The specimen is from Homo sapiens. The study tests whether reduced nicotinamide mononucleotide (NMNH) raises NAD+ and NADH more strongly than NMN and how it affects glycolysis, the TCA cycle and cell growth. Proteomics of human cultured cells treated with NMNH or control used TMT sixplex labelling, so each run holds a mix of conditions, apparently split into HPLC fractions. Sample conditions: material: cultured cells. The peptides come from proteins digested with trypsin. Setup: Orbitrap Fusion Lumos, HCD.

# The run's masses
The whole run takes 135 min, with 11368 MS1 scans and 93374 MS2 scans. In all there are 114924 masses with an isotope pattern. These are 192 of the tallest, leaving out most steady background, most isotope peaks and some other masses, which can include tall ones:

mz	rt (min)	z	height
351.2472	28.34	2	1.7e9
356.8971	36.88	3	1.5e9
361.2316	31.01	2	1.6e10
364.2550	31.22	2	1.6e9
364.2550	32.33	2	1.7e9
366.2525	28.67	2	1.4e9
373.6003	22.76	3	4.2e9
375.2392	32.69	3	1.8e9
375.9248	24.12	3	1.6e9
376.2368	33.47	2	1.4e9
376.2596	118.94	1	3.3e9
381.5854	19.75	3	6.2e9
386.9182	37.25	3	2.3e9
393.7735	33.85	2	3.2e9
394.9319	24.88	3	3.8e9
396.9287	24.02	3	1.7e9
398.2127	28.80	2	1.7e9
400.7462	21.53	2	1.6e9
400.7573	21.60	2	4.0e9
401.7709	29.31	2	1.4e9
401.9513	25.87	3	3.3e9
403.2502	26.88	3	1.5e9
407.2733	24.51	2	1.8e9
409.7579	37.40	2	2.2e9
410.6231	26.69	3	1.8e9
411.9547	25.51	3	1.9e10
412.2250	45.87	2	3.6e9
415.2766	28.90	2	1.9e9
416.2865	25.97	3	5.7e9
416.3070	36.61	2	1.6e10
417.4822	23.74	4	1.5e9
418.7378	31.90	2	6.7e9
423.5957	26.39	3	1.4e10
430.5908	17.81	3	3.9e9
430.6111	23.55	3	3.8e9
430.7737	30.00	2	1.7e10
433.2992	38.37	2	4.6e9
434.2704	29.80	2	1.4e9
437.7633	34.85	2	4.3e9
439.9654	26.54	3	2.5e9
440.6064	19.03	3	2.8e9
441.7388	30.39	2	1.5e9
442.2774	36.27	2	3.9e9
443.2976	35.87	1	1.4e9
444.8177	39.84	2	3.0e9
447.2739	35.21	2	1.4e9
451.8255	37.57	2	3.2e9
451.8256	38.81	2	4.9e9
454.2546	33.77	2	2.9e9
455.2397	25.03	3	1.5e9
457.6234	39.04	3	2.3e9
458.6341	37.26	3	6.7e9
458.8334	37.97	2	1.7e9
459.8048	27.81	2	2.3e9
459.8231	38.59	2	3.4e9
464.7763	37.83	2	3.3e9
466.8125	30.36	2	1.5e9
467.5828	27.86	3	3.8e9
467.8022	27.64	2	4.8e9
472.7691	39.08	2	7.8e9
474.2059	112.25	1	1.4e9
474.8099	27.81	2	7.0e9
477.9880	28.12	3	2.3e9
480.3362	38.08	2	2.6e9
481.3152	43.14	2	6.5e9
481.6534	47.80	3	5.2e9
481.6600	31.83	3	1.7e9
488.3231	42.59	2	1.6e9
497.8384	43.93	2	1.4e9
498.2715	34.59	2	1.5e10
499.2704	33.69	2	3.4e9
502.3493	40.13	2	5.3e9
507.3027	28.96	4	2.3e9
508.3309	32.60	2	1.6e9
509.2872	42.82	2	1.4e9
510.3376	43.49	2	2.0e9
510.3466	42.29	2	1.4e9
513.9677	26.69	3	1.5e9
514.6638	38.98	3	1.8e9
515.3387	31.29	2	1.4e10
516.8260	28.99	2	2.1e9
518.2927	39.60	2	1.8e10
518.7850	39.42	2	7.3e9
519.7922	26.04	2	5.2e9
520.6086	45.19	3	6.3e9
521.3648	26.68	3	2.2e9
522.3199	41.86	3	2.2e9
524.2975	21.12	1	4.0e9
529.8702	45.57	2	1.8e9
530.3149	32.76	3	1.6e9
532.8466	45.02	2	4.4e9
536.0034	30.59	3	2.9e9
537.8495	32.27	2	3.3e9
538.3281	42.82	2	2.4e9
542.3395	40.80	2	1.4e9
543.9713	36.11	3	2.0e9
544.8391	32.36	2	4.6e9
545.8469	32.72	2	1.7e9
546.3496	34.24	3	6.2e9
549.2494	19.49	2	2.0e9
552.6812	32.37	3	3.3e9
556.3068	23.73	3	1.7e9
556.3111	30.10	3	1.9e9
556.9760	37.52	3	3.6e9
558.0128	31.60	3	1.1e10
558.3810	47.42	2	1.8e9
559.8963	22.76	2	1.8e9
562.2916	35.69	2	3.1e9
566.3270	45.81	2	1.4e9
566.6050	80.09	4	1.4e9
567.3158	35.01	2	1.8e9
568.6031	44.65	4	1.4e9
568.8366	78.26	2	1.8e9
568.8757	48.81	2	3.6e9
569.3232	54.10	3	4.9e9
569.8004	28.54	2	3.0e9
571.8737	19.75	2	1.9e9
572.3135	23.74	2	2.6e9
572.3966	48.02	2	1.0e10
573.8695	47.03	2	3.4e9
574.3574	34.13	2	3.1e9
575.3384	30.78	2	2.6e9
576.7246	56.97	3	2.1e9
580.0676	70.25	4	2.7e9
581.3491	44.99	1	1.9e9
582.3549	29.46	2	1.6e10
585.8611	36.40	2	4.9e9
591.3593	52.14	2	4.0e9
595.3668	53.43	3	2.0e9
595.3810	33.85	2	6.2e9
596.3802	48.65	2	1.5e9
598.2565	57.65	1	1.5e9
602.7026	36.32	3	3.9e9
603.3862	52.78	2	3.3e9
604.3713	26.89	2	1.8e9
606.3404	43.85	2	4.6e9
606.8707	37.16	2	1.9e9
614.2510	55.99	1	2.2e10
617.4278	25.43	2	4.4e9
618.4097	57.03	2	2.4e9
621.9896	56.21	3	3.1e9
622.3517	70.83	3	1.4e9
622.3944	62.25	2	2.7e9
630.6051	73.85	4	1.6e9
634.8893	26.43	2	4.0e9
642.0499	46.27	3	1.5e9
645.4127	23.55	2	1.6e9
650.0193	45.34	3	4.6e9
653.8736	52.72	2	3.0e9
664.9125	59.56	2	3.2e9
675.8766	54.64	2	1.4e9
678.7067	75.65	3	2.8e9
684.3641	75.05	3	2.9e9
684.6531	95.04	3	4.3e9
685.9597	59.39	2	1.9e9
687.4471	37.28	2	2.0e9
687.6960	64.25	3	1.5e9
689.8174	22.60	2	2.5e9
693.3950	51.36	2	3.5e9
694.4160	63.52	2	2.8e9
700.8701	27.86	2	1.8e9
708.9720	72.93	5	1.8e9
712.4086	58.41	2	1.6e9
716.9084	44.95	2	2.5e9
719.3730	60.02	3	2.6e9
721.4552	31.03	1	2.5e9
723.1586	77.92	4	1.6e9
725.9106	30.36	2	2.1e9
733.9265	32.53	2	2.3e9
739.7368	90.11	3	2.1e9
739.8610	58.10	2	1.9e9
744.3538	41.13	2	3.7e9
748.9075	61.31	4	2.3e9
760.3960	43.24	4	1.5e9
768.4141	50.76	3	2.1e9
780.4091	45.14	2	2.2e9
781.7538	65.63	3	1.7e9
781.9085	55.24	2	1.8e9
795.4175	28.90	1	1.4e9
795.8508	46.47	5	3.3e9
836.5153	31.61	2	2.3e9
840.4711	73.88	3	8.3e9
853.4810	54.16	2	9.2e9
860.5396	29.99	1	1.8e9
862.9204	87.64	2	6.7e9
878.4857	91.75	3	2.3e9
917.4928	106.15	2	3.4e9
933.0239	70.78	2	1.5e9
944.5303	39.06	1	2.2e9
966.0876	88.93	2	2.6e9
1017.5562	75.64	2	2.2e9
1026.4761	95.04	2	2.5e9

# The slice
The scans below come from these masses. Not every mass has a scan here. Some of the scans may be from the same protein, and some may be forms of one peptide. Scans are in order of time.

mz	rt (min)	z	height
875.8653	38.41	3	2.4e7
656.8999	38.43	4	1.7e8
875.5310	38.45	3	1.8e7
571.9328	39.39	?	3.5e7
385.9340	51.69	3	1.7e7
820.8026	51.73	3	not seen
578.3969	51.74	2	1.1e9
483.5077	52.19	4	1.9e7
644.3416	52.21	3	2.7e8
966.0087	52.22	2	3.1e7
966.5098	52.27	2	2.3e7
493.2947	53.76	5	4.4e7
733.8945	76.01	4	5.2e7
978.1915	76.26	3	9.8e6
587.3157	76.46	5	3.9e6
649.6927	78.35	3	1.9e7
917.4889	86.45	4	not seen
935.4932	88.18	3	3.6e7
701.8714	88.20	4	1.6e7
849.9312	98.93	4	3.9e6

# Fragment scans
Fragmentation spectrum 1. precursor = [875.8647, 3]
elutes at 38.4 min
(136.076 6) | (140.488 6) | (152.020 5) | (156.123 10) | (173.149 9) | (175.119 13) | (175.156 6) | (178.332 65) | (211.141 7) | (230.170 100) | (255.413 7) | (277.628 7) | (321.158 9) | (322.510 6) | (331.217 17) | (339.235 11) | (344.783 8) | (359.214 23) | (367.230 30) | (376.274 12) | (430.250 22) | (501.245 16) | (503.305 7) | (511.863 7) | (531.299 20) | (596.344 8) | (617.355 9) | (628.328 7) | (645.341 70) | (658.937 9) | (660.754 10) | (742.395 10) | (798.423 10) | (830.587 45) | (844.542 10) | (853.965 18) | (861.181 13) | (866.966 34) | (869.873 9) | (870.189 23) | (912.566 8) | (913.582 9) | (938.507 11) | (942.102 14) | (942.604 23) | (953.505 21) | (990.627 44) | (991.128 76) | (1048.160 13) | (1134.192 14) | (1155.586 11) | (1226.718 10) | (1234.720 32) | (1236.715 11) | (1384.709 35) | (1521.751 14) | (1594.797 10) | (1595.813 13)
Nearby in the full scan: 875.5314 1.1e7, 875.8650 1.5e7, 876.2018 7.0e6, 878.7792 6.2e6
Fragment annotation: {"tag ion": 230.17, "a1": 331.22, "b1": 359.21, "y1": 376.27, "b2": 430.25, "a3": 503.31, "b3": 531.30, "b4": 645.34, "b5": 742.40, "y3": 830.59, "b7": 938.51, "y10^2+": 942.10, "y10^2+ M+1": 942.60, "y11^2+": 990.63, "y11^2+ M+1": 991.13}
Best hit: [TMT6plex]-EATNPPVIQEEK[TMT6plex]PK[TMT6plex]K[TMT6plex] selected as M+1
Confidence in the match: 0.99
Could also be: none close
Source protein: Protein disulfide-isomerase A3 (PDIA3, P30101)

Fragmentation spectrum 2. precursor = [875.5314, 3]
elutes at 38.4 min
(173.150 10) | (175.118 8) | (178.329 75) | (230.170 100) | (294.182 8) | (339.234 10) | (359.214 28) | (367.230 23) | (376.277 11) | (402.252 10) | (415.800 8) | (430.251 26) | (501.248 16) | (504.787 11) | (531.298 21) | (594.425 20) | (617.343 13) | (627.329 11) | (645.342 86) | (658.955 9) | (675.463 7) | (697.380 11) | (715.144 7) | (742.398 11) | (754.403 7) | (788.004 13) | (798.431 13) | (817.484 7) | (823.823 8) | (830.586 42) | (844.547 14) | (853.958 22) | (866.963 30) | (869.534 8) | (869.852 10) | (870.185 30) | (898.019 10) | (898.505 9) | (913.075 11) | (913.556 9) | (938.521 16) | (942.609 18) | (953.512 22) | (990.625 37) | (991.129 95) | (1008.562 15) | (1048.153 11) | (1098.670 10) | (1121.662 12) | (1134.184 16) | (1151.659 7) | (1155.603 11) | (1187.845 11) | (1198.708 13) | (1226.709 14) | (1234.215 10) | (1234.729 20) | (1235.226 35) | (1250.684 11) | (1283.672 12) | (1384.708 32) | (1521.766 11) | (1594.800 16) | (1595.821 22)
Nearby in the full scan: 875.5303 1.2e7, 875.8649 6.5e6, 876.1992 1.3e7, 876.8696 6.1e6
Fragment annotation: {"tag ion": 230.17, "PPV internal": 294.18, "b1": 359.21, "y1": 376.28, "a2": 402.25, "y3^2+": 415.80, "b2": 430.25, "b3": 531.30, "y4^2+": 594.43, "a4": 617.34, "b4-H2O": 627.33, "b4": 645.34, "y5^2+": 658.96, "b5": 742.40, "y3": 830.59, "prec-H2O^3+": 869.53, "prec-NH3^3+": 869.85, "b12^2+": 898.02, "b7": 938.52, "y11^2+": 990.63, "y4": 1187.85}
Best hit: [TMT6plex]-EATNPPVIQEEK[TMT6plex]PK[TMT6plex]K[TMT6plex]
Confidence in the match: 0.99
Could also be: none close
Source protein: Protein disulfide-isomerase A3 (PDIA3, P30101)

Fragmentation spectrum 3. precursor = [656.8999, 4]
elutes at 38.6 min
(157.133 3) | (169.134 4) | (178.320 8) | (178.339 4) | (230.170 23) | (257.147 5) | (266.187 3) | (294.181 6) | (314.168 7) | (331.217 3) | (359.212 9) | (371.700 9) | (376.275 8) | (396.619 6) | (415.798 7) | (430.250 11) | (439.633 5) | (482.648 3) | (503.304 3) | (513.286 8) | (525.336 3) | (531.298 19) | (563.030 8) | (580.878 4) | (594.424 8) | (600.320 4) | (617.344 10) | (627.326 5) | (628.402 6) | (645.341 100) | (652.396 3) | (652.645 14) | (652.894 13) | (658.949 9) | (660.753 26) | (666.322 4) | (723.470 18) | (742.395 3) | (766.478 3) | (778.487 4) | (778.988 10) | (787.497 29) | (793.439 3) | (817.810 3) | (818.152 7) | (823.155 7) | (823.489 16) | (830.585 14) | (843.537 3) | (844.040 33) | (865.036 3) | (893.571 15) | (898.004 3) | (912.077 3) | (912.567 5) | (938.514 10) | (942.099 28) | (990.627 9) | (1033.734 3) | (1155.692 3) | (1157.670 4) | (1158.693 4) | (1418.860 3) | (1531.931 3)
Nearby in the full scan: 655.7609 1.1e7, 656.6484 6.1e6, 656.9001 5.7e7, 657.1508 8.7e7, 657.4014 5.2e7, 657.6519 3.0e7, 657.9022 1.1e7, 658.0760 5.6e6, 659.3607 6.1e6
Same neutral mass as scan 2, in a different charge state and at about the same time. Recurring here: scan 2's b7, b12^2+, y1, y3, y3^2+, y4^2+, y5^2+ and y11^2+.
Fragment annotation: {"tag ion": 230.17, "PPV internal": 294.18, "a1": 331.22, "b1": 359.21, "y1": 376.28, "y4^3+": 396.62, "y3^2+": 415.80, "b2": 430.25, "y5^3+": 439.63, "y6^3+": 482.65, "a3": 503.30, "b3-H2O": 513.29, "y7^3+": 525.34, "b3": 531.30, "y8^3+": 563.03, "y4^2+": 594.42, "a4": 617.34, "b4-H2O": 627.33, "y10^3+": 628.40, "b4": 645.34, "prec-H2O^4+": 652.40, "prec-NH3^4+": 652.65, "prec-NH3^4+ M+1": 652.89, "y5^2+": 658.95, "y11^3+": 660.75, "y6^2+": 723.47, "b5": 742.40, "y7-H2O^2+": 778.49, "y7-NH3^2+": 778.99, "y7^2+": 787.50, "y3": 830.59, "y8^2+": 844.04, "y9^2+": 893.57, "b12^2+": 898.00, "b7": 938.51, "y10^2+": 942.10, "y11^2+": 990.63}
Best hit: [TMT6plex]-EATNPPVIQEEK[TMT6plex]PK[TMT6plex]K[TMT6plex]
Confidence in the match: 0.99
Could also be: none close
Source protein: Protein disulfide-isomerase A3 (PDIA3, P30101)

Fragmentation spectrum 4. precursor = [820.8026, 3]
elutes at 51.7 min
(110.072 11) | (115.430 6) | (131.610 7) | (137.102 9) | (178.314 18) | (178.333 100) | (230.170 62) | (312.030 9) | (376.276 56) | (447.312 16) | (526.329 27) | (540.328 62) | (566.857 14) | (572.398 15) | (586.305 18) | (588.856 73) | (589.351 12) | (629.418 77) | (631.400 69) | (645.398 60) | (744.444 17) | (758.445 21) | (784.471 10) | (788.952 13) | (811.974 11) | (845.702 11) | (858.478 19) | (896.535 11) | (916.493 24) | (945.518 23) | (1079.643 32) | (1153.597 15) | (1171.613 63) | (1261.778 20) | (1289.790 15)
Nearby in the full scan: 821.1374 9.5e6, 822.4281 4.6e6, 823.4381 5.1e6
Fragment annotation: {"tag ion": 230.17, "y1": 376.28, "b5^2+": 540.33, "y3": 572.40, "y9^2+": 586.31, "b6^2+": 588.86, "y4": 629.42, "b7^2+": 645.40, "y5": 744.44, "b9^2+": 758.45, "y6": 858.48, "b12^2+": 916.49, "y7": 945.52, "b5": 1079.64, "y9-H2O": 1153.60, "y9": 1171.61, "b7": 1289.79}
Best hit: [TMT6plex]-YLK[TMT6plex]SEPIPESNDGPVK[TMT6plex]
Confidence in the match: 0.99
Could also be: none close
Source protein: Protein disulfide-isomerase A3 (PDIA3, P30101)

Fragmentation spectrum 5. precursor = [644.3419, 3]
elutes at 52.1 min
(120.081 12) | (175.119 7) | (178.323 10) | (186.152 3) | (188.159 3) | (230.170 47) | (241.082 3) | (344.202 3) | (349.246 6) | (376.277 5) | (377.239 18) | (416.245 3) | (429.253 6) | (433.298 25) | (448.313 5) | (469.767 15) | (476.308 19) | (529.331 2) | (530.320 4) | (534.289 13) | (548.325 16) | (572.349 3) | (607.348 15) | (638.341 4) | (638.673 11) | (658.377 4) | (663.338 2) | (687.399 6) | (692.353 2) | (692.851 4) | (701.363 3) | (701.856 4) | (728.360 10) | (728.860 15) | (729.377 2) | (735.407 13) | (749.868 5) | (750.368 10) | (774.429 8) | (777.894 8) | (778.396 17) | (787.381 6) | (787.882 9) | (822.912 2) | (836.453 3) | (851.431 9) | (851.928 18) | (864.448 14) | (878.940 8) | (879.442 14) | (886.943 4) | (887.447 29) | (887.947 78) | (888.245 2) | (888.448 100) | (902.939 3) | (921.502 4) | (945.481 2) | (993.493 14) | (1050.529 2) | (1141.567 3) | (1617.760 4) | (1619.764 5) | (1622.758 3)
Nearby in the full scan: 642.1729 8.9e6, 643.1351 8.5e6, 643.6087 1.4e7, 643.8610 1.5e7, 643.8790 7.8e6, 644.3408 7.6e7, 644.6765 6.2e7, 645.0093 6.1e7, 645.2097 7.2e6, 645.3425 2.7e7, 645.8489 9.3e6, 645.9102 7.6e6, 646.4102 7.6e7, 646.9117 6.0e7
Fragment annotation: {"Imm-F": 120.08, "tag ion": 230.17, "y4-NH3^2+": 344.20, "a1": 349.25, "y1": 376.28, "b1": 377.24, "y2": 433.30, "a2": 448.31, "y6^2+": 469.77, "b2": 476.31, "y7^2+": 534.29, "y3": 548.33, "b3": 607.35, "prec-H2O^3+": 638.34, "prec-NH3^3+": 638.67, "y4-NH3": 687.40, "b9^2+": 692.35, "b9^2+ M+1": 692.85, "y10^2+": 728.36, "y10^2+ M+1": 728.86, "b4": 735.41, "b10^2+": 749.87, "y5-NH3": 774.43, "y11^2+": 777.89, "a5": 836.45, "b5": 864.45, "y6-NH3": 921.50, "b6": 993.49}
Best hit: [TMT6plex]-FVMQEEFSRDGK[TMT6plex]
Confidence in the match: 0.99
Could also be: none close
Source protein: Protein disulfide-isomerase A3 (PDIA3, P30101)

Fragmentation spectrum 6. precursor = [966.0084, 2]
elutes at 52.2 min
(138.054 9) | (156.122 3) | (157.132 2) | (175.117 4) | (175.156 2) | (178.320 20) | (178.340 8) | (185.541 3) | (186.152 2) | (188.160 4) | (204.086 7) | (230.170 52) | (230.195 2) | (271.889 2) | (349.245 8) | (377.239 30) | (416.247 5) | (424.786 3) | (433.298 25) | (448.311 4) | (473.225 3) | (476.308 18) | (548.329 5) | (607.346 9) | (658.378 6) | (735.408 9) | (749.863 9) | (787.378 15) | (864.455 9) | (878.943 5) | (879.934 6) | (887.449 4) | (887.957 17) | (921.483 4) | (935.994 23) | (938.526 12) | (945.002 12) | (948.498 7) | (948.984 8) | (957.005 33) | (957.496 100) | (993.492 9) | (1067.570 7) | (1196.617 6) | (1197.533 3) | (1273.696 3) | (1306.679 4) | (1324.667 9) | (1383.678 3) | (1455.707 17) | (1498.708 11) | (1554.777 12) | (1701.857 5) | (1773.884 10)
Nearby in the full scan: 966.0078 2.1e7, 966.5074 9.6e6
The same neutral mass as scan 5, at another charge and at about the same time. Recurring here: that scan's b2, b3, b4, b5, b6, b10^2+, y2 and y3.
Fragment annotation: {"tag ion": 230.17, "a1": 349.25, "b1": 377.24, "y2": 433.30, "a2": 448.31, "b2": 476.31, "y3": 548.33, "b3": 607.35, "b4": 735.41, "b10^2+": 749.86, "b5": 864.46, "y6": 938.53, "prec-H2O^2+": 957.01, "prec-NH3^2+": 957.50, "b6": 993.49, "y7": 1067.57, "y8": 1196.62, "y9": 1324.67, "y10": 1455.71, "b10": 1498.71, "y11": 1554.78}
Best hit: [TMT6plex]-FVMQEEFSRDGK[TMT6plex]
Confidence in the match: 0.99
Could also be: none close
Source protein: Protein disulfide-isomerase A3 (PDIA3, P30101)

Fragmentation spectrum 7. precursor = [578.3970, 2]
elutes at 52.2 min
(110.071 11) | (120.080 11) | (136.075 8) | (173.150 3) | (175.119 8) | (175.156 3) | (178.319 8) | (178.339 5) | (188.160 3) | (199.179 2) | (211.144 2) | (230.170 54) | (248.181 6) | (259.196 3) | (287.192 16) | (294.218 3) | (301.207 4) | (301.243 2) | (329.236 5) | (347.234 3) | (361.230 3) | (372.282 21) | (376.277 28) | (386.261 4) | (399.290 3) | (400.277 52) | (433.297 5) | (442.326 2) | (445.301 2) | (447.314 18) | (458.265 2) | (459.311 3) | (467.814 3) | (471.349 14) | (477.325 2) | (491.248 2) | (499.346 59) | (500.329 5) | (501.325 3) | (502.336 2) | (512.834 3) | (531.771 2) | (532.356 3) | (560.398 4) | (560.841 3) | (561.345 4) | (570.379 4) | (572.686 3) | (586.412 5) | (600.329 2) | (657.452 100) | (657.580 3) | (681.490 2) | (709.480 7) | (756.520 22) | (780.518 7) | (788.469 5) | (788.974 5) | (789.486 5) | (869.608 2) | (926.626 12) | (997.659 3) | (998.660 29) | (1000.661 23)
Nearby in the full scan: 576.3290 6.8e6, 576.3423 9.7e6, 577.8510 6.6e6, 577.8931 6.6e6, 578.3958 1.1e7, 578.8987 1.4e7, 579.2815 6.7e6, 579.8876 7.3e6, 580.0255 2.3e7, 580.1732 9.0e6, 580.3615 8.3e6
Fragment annotation: {"PL internal": 211.14, "tag ion": 230.17, "a1": 259.20, "b1": 287.19, "a2": 372.28, "y1": 376.28, "b2": 400.28, "y2": 447.31, "a3": 471.35, "b3": 499.35, "y3": 560.40, "y4": 657.45, "a5": 681.49, "b5": 709.48, "y5": 756.52, "b6": 780.52, "y6": 869.61}
Best hit: [TMT6plex]-GIVPLAK[TMT6plex]
Confidence in the match: 0.99
Could also be: none close
Source protein: Protein disulfide-isomerase A3 (PDIA3, P30101) (or a close relative)

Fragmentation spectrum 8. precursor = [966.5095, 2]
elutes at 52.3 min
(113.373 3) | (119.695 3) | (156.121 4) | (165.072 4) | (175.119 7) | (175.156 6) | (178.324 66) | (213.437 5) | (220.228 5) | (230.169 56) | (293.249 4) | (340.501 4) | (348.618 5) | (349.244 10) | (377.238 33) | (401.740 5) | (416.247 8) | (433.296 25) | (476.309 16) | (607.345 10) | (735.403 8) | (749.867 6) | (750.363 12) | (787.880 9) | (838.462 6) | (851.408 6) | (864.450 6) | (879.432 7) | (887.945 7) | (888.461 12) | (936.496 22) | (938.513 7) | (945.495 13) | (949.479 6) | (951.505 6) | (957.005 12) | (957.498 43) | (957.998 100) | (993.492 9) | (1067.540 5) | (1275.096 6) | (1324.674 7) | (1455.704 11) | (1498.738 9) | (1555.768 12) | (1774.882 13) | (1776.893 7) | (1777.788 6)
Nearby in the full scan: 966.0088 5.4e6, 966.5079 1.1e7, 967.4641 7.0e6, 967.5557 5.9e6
Fragment annotation: {"tag ion": 230.17, "a1": 349.24, "b1": 377.24, "y2": 433.30, "b2": 476.31, "b3": 607.35, "b4": 735.40, "b10^2+": 749.87, "b10^2+ M+1": 750.36, "b5": 864.45, "y6": 938.51, "prec-H2O^2+": 957.01, "prec-NH3^2+": 957.50, "prec-NH3^2+ M+1": 958.00, "b6": 993.49, "y9": 1324.67, "y10": 1455.70, "b10": 1498.74, "b11": 1555.77}
Best hit: [TMT6plex]-FVMQEEFSRDGK[TMT6plex] selected as M+1
Confidence in the match: 0.99
Could also be: none close
Source protein: Protein disulfide-isomerase A3 (PDIA3, P30101)

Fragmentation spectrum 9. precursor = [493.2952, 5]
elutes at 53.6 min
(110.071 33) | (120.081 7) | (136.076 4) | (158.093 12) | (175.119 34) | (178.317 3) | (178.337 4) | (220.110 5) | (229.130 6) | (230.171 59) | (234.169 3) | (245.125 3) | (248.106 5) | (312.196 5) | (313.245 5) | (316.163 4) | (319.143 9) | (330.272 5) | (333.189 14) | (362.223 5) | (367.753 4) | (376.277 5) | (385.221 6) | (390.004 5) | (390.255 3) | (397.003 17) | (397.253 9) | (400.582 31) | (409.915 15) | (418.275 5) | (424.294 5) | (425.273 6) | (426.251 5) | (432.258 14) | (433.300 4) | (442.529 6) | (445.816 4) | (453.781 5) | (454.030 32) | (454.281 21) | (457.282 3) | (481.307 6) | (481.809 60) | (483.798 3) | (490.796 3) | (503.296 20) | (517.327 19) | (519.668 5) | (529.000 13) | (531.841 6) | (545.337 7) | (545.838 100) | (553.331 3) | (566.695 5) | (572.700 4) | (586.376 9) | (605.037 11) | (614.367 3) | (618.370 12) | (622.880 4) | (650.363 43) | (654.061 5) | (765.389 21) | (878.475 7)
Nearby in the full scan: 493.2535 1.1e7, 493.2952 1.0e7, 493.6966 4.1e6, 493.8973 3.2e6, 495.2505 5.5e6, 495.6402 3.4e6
Fragment annotation: {"Imm-H": 110.07, "Imm-F": 120.08, "y1-NH3": 158.09, "y1": 175.12, "tag ion": 230.17, "y2-NH3": 245.13, "y3-NH3": 316.16, "y3": 333.19, "b2^2+": 367.75, "b7^3+": 409.92, "b3^2+": 424.29, "y4": 432.26, "b4^2+": 481.81, "y5": 503.30, "b5^2+": 517.33, "b8^3+": 529.00, "b6^2+": 545.84, "b9^3+": 566.70, "K[TMT6plex]LN[Deamidated] internal": 586.38, "b10^3+": 605.04, "b7^2+": 614.37, "y9^2+": 618.37, "y6": 650.36, "b11^3+": 654.06, "y7": 765.39, "y8": 878.48}
Best hit: [TMT6plex]-K[TMT6plex]FLDAGHK[TMT6plex]LN[Deamidated]FAVASR
Confidence in the match: 0.99
Could also be: none close
Source protein: Protein disulfide-isomerase A3 (PDIA3, P30101)

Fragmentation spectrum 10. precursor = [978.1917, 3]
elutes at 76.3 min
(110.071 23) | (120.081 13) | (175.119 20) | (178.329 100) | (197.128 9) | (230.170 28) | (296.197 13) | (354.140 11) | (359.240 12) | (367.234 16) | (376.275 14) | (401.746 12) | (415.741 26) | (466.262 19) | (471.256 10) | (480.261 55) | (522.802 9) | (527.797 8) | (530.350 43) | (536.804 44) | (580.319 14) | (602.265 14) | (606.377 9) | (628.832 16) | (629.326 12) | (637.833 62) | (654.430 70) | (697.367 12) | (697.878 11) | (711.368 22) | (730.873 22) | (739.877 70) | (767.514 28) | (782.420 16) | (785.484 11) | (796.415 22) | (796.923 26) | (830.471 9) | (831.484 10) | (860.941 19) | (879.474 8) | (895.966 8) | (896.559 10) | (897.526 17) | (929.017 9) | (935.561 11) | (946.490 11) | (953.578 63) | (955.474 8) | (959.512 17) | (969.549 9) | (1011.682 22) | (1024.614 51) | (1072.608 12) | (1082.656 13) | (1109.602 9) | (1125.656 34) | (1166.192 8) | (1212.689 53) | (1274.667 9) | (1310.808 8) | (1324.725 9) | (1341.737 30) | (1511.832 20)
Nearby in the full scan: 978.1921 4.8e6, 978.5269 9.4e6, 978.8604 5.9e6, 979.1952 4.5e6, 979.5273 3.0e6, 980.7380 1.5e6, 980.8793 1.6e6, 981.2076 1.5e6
Fragment annotation: {"Imm-H": 110.07, "Imm-F": 120.08, "y1": 175.12, "PV internal": 197.13, "tag ion": 230.17, "PVV internal": 296.20, "SHE internal": 354.14, "y3": 359.24, "PVVA internal": 367.23, "b5^2+": 415.74, "b6-H2O^2+": 471.26, "b6^2+": 480.26, "b7-H2O^2+": 527.80, "b7^2+": 536.80, "b8^2+": 580.32, "b3": 606.38, "b9-H2O^2+": 628.83, "b9-NH3^2+": 629.33, "b9^2+": 637.83, "y6": 654.43, "b10^2+": 711.37, "b11-H2O^2+": 730.87, "b11^2+": 739.88, "y7": 767.51, "b12^2+": 796.42, "b12^2+ M+1": 796.92, "b5": 830.47, "b13^2+": 860.94, "y8": 896.56, "y9-H2O": 935.56, "y9": 953.58, "b6": 959.51, "y10": 1024.61, "b7": 1072.61, "y11": 1125.66, "y12": 1212.69, "b9": 1274.67, "y13-NH3": 1324.73, "y13": 1341.74, "y15": 1511.83}
Best hit: K[TMT6plex]TFSHELSDFGLESTAGEIPVVAIR
Confidence in the match: 0.60
Could also be: [TMT6plex]-KTFSHELSDFGLESTAGEIPVVAIR (confidence 0.35)
These differ only in where the modification sits.
Source protein: Protein disulfide-isomerase A3 (PDIA3, P30101)

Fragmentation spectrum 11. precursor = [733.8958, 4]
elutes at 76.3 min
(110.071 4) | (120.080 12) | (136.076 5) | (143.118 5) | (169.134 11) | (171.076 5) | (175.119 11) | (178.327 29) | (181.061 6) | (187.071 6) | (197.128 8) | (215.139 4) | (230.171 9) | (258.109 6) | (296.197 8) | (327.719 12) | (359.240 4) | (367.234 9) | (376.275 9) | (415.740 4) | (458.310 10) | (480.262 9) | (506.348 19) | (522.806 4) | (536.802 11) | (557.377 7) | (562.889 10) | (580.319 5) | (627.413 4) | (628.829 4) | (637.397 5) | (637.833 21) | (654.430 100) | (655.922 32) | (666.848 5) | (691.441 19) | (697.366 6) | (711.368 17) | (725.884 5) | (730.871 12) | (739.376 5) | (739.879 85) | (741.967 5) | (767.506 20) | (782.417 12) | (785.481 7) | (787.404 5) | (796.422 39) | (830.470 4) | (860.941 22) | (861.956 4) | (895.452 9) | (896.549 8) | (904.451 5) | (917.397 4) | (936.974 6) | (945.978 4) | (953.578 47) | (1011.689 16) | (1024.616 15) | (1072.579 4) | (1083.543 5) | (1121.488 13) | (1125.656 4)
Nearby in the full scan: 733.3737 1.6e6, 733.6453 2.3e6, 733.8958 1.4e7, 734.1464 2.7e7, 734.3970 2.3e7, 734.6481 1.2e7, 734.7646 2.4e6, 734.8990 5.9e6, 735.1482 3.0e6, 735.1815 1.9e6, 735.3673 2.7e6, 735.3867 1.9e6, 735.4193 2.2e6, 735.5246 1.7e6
Fragment annotation: {"Imm-H": 110.07, "Imm-F": 120.08, "PV-CO internal": 169.13, "y1": 175.12, "GE internal": 187.07, "PV internal": 197.13, "tag ion": 230.17, "AGE internal": 258.11, "PVV internal": 296.20, "y6^2+": 327.72, "y3": 359.24, "PVVA internal": 367.23, "b5^2+": 415.74, "y4": 458.31, "b6^2+": 480.26, "b7^2+": 536.80, "y5": 557.38, "b8^2+": 580.32, "b9-H2O^2+": 628.83, "y6-NH3": 637.40, "b9^2+": 637.83, "y6": 654.43, "b10^2+": 711.37, "b11-H2O^2+": 730.87, "b11^2+": 739.88, "y7": 767.51, "b12^2+": 796.42, "b5": 830.47, "b13^2+": 860.94, "b14-H2O^2+": 895.45, "y8": 896.55, "b14^2+": 904.45, "b15-H2O^2+": 945.98, "y9": 953.58, "y10": 1024.62, "y11": 1125.66}
Best hit: K[TMT6plex]TFSHELSDFGLESTAGEIPVVAIR
Confidence in the match: 0.75
Could also be: [TMT6plex]-KTFSHELSDFGLESTAGEIPVVAIR (confidence 0.25)
These differ only in where the modification sits.
Source protein: Protein disulfide-isomerase A3 (PDIA3, P30101)

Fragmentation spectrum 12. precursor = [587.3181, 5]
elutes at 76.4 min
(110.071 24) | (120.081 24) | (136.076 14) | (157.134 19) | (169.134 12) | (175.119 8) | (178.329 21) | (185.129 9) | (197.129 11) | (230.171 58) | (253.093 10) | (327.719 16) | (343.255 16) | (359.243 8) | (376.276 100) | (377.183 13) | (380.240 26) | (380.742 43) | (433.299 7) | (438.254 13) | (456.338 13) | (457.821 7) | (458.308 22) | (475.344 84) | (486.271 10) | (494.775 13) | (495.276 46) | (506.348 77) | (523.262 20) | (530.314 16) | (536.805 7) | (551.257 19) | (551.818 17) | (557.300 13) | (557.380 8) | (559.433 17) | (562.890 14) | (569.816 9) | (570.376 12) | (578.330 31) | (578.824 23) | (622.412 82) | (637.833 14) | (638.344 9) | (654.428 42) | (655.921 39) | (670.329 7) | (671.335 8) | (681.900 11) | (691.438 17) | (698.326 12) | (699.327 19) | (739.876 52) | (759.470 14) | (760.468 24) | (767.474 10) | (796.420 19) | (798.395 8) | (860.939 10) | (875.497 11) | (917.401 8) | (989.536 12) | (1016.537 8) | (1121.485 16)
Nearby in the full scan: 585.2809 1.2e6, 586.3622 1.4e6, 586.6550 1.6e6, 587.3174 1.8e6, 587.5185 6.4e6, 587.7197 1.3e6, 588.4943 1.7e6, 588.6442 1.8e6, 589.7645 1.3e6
Fragment annotation: {"Imm-H": 110.07, "Imm-F": 120.08, "y1": 175.12, "tag ion": 230.17, "y6^2+": 327.72, "y3": 359.24, "y4": 458.31, "b7^2+": 536.81, "y5": 557.38, "b9^2+": 637.83, "y6": 654.43, "b11^2+": 739.88, "b12^2+": 796.42, "b13^2+": 860.94}
Best hit: K[TMT6plex]TFSHELSDFGLESTAGEIPVVAIR
Confidence in the match: 0.60
Could also be: [TMT6plex]-KTFSHELSDFGLESTAGEIPVVAIR (confidence 0.30)
These differ only in where the modification sits.
Source protein: Protein disulfide-isomerase A3 (PDIA3, P30101)

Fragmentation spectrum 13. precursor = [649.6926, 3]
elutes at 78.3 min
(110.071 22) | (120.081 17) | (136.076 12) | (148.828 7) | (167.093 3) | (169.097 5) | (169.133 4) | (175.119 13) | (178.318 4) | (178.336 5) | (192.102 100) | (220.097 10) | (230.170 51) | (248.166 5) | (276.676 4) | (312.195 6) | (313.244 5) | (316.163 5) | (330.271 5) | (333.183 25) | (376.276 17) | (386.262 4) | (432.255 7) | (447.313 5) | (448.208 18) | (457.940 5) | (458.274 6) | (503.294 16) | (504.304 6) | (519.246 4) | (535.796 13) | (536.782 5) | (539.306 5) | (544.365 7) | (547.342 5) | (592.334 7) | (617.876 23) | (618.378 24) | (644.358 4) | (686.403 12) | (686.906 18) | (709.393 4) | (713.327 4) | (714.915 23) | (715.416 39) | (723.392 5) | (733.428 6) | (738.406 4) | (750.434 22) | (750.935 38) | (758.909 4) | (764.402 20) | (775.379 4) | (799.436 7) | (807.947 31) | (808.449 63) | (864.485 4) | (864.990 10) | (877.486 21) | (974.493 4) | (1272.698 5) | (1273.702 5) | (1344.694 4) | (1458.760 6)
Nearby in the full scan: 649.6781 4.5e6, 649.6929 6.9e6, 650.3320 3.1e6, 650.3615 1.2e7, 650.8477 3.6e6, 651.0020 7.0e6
Relative to scan 9, this peptide measures about 515.38 Da lighter. Recurring here: that scan's y1, y3, y4 and y5.
Fragment annotation: {"Imm-H": 110.07, "Imm-F": 120.08, "y1": 175.12, "tag ion": 230.17, "y3-NH3": 316.16, "y3": 333.18, "y4": 432.26, "y5": 503.29, "b7^2+": 535.80, "y9^2+": 539.31, "b8^2+": 592.33, "y7": 764.40, "b12-NH3^2+": 799.44, "b12^2+": 807.95, "y8": 877.49}
Best hit: [TMT6plex]-FLDAGHK[Lactyl]LNFAVASR
Confidence in the match: 0.70
Could also be: none close
Source protein: Protein disulfide-isomerase A3 (PDIA3, P30101), if the peptide is right

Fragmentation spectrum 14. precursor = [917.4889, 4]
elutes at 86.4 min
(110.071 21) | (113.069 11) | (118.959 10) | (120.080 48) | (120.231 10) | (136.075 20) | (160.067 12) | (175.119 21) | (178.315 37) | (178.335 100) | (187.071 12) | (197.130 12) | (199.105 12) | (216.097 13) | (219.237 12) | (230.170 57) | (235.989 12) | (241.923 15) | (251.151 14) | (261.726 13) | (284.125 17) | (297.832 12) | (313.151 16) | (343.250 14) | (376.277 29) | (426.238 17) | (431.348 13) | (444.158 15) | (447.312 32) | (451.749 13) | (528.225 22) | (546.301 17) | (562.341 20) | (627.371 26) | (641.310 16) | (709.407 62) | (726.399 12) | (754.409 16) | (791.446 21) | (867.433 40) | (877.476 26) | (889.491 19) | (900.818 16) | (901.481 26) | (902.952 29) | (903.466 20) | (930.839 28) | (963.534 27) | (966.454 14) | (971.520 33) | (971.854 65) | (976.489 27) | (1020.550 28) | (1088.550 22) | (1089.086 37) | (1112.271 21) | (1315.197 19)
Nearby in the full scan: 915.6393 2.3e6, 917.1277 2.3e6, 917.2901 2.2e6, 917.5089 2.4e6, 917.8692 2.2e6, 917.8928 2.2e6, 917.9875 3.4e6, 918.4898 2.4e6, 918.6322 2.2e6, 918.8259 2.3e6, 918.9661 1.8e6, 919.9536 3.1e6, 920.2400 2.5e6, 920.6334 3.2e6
Fragment annotation: -
Best hit: unidentified

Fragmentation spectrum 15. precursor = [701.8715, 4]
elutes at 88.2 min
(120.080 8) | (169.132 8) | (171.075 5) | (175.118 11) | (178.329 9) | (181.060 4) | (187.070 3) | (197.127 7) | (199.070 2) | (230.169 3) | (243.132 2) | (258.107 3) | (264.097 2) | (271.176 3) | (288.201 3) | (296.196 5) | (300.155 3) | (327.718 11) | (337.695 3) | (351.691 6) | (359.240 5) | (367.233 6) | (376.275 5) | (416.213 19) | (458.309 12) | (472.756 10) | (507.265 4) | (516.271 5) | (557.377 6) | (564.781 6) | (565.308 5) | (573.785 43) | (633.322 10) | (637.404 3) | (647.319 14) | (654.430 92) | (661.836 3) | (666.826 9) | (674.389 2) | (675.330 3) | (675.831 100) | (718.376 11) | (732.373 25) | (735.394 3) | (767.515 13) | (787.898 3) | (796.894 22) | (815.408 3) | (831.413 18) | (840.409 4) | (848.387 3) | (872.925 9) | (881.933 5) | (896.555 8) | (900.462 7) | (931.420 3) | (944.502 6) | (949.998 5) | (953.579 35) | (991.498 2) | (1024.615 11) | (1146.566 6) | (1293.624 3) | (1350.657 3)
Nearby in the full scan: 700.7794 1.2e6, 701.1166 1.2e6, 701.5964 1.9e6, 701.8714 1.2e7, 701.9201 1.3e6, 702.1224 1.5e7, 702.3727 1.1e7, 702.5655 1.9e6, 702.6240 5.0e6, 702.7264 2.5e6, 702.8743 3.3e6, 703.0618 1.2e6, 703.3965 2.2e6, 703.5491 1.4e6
Fragment annotation: {"Imm-F": 120.08, "PV-CO internal": 169.13, "y1": 175.12, "GE internal": 187.07, "PV internal": 197.13, "tag ion": 230.17, "EL internal": 243.13, "AGE internal": 258.11, "y2-NH3": 271.18, "y2": 288.20, "PVV internal": 296.20, "GLE internal": 300.16, "y6^2+": 327.72, "b4^2+": 351.69, "y3": 359.24, "PVVA internal": 367.23, "b5^2+": 416.21, "y4": 458.31, "b6^2+": 472.76, "b7-H2O^2+": 507.27, "b7^2+": 516.27, "y5": 557.38, "b8-H2O^2+": 564.78, "b8^2+": 573.79, "y6-NH3": 637.40, "b9^2+": 647.32, "y6": 654.43, "b10-H2O^2+": 666.83, "b10^2+": 675.83, "b11^2+": 732.37, "y7": 767.52, "b12^2+": 796.89, "b5": 831.41, "b13^2+": 840.41, "b14-H2O^2+": 881.93, "y8": 896.56, "b6": 944.50, "y9": 953.58, "y10": 1024.62, "b8": 1146.57, "b9": 1293.62, "b10": 1350.66}
Best hit: [TMT6plex]-TFSHELSDFGLESTAGEIPVVAIR
Confidence in the match: 0.99
Could also be: none close
Source protein: Protein disulfide-isomerase A3 (PDIA3, P30101)

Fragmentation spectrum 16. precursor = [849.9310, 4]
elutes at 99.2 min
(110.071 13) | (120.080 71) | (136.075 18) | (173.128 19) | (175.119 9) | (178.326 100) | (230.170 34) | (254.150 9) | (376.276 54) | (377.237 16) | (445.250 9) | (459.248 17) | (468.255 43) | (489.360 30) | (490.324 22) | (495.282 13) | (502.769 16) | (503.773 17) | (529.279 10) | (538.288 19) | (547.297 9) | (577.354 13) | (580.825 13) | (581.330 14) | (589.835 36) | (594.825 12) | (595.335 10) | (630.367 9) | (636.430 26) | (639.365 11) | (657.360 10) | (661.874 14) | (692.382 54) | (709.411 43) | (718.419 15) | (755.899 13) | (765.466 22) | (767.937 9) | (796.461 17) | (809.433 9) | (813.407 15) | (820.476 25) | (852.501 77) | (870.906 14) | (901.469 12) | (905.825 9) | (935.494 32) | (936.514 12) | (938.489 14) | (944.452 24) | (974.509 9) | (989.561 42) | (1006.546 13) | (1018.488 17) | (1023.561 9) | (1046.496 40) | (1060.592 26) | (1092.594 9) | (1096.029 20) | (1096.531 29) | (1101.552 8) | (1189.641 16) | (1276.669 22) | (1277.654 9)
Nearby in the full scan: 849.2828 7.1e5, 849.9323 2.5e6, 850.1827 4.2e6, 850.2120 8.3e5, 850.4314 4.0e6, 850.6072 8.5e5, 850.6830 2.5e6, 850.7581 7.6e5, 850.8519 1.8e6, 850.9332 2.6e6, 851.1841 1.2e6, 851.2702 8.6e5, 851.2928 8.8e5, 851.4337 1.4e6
Fragment annotation: {"Imm-H": 110.07, "Imm-F": 120.08, "tag ion": 230.17, "y1": 376.28, "b6-H2O^2+": 459.25, "b6^2+": 468.26, "y2": 489.36, "y6^2+": 495.28, "b7^2+": 503.77, "b8-H2O^2+": 538.29, "b8^2+": 547.30, "b9-H2O^2+": 594.83, "y8^2+": 595.34, "y3": 636.43, "y11^2+": 755.90, "y4": 765.47, "y12^2+": 813.41, "b5": 820.48, "y5": 852.50, "y13^2+": 870.91, "b6": 935.49, "y14^2+": 944.45, "y6": 989.56, "b7": 1006.55, "y16^2+": 1046.50, "y7": 1060.59, "y17^2+": 1096.03, "y17^2+ M+1": 1096.53, "y8": 1189.64, "y9": 1276.67}
Best hit: FISDK[TMT6plex]DASIVGFFDDSFSEAHSEFLK[TMT6plex]
Confidence in the match: 0.99
Could also be: none close
Source protein: Protein disulfide-isomerase A3 (PDIA3, P30101)

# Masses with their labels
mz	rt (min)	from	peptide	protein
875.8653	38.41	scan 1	[TMT6plex]-EATNPPVIQEEK[TMT6plex]PK[TMT6plex]K[TMT6plex] selected as M+1	PDIA3
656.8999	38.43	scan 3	[TMT6plex]-EATNPPVIQEEK[TMT6plex]PK[TMT6plex]K[TMT6plex]	PDIA3
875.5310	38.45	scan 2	[TMT6plex]-EATNPPVIQEEK[TMT6plex]PK[TMT6plex]K[TMT6plex]	PDIA3
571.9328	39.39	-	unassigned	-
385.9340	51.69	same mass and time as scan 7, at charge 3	[TMT6plex]-GIVPLAK[TMT6plex]	PDIA3 (or a close relative)
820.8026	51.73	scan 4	[TMT6plex]-YLK[TMT6plex]SEPIPESNDGPVK[TMT6plex]	PDIA3
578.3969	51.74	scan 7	[TMT6plex]-GIVPLAK[TMT6plex]	PDIA3 (or a close relative)
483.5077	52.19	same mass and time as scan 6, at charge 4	[TMT6plex]-FVMQEEFSRDGK[TMT6plex]	PDIA3
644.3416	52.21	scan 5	[TMT6plex]-FVMQEEFSRDGK[TMT6plex]	PDIA3
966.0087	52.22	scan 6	[TMT6plex]-FVMQEEFSRDGK[TMT6plex]	PDIA3
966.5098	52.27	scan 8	[TMT6plex]-FVMQEEFSRDGK[TMT6plex] selected as M+1	PDIA3
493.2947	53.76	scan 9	[TMT6plex]-K[TMT6plex]FLDAGHK[TMT6plex]LN[Deamidated]FAVASR	PDIA3
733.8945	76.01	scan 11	K[TMT6plex]TFSHELSDFGLESTAGEIPVVAIR (site uncertain)	PDIA3
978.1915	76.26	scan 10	K[TMT6plex]TFSHELSDFGLESTAGEIPVVAIR (site uncertain)	PDIA3
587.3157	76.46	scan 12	K[TMT6plex]TFSHELSDFGLESTAGEIPVVAIR (site uncertain)	PDIA3
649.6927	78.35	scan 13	[TMT6plex]-FLDAGHK[Lactyl]LNFAVASR (uncertain)	PDIA3, if the peptide is right
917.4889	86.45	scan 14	unassigned	-
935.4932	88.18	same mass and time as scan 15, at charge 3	[TMT6plex]-TFSHELSDFGLESTAGEIPVVAIR	PDIA3
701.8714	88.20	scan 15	[TMT6plex]-TFSHELSDFGLESTAGEIPVVAIR	PDIA3
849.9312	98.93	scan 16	FISDK[TMT6plex]DASIVGFFDDSFSEAHSEFLK[TMT6plex]	PDIA3

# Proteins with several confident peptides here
- Scans 1, 2, 3, 4, 5, 6, 7, 8, 9, 10, 11, 12, 15 and 16: 8 peptides of Protein disulfide-isomerase A3 (PDIA3, P30101). These scans cover residues 76-82, 148-173, 289-329, 336-347, 364-379 and 483-497 of its 505 residues. 1 of the peptides could also come from a close relative. Scan 13 may belong here too.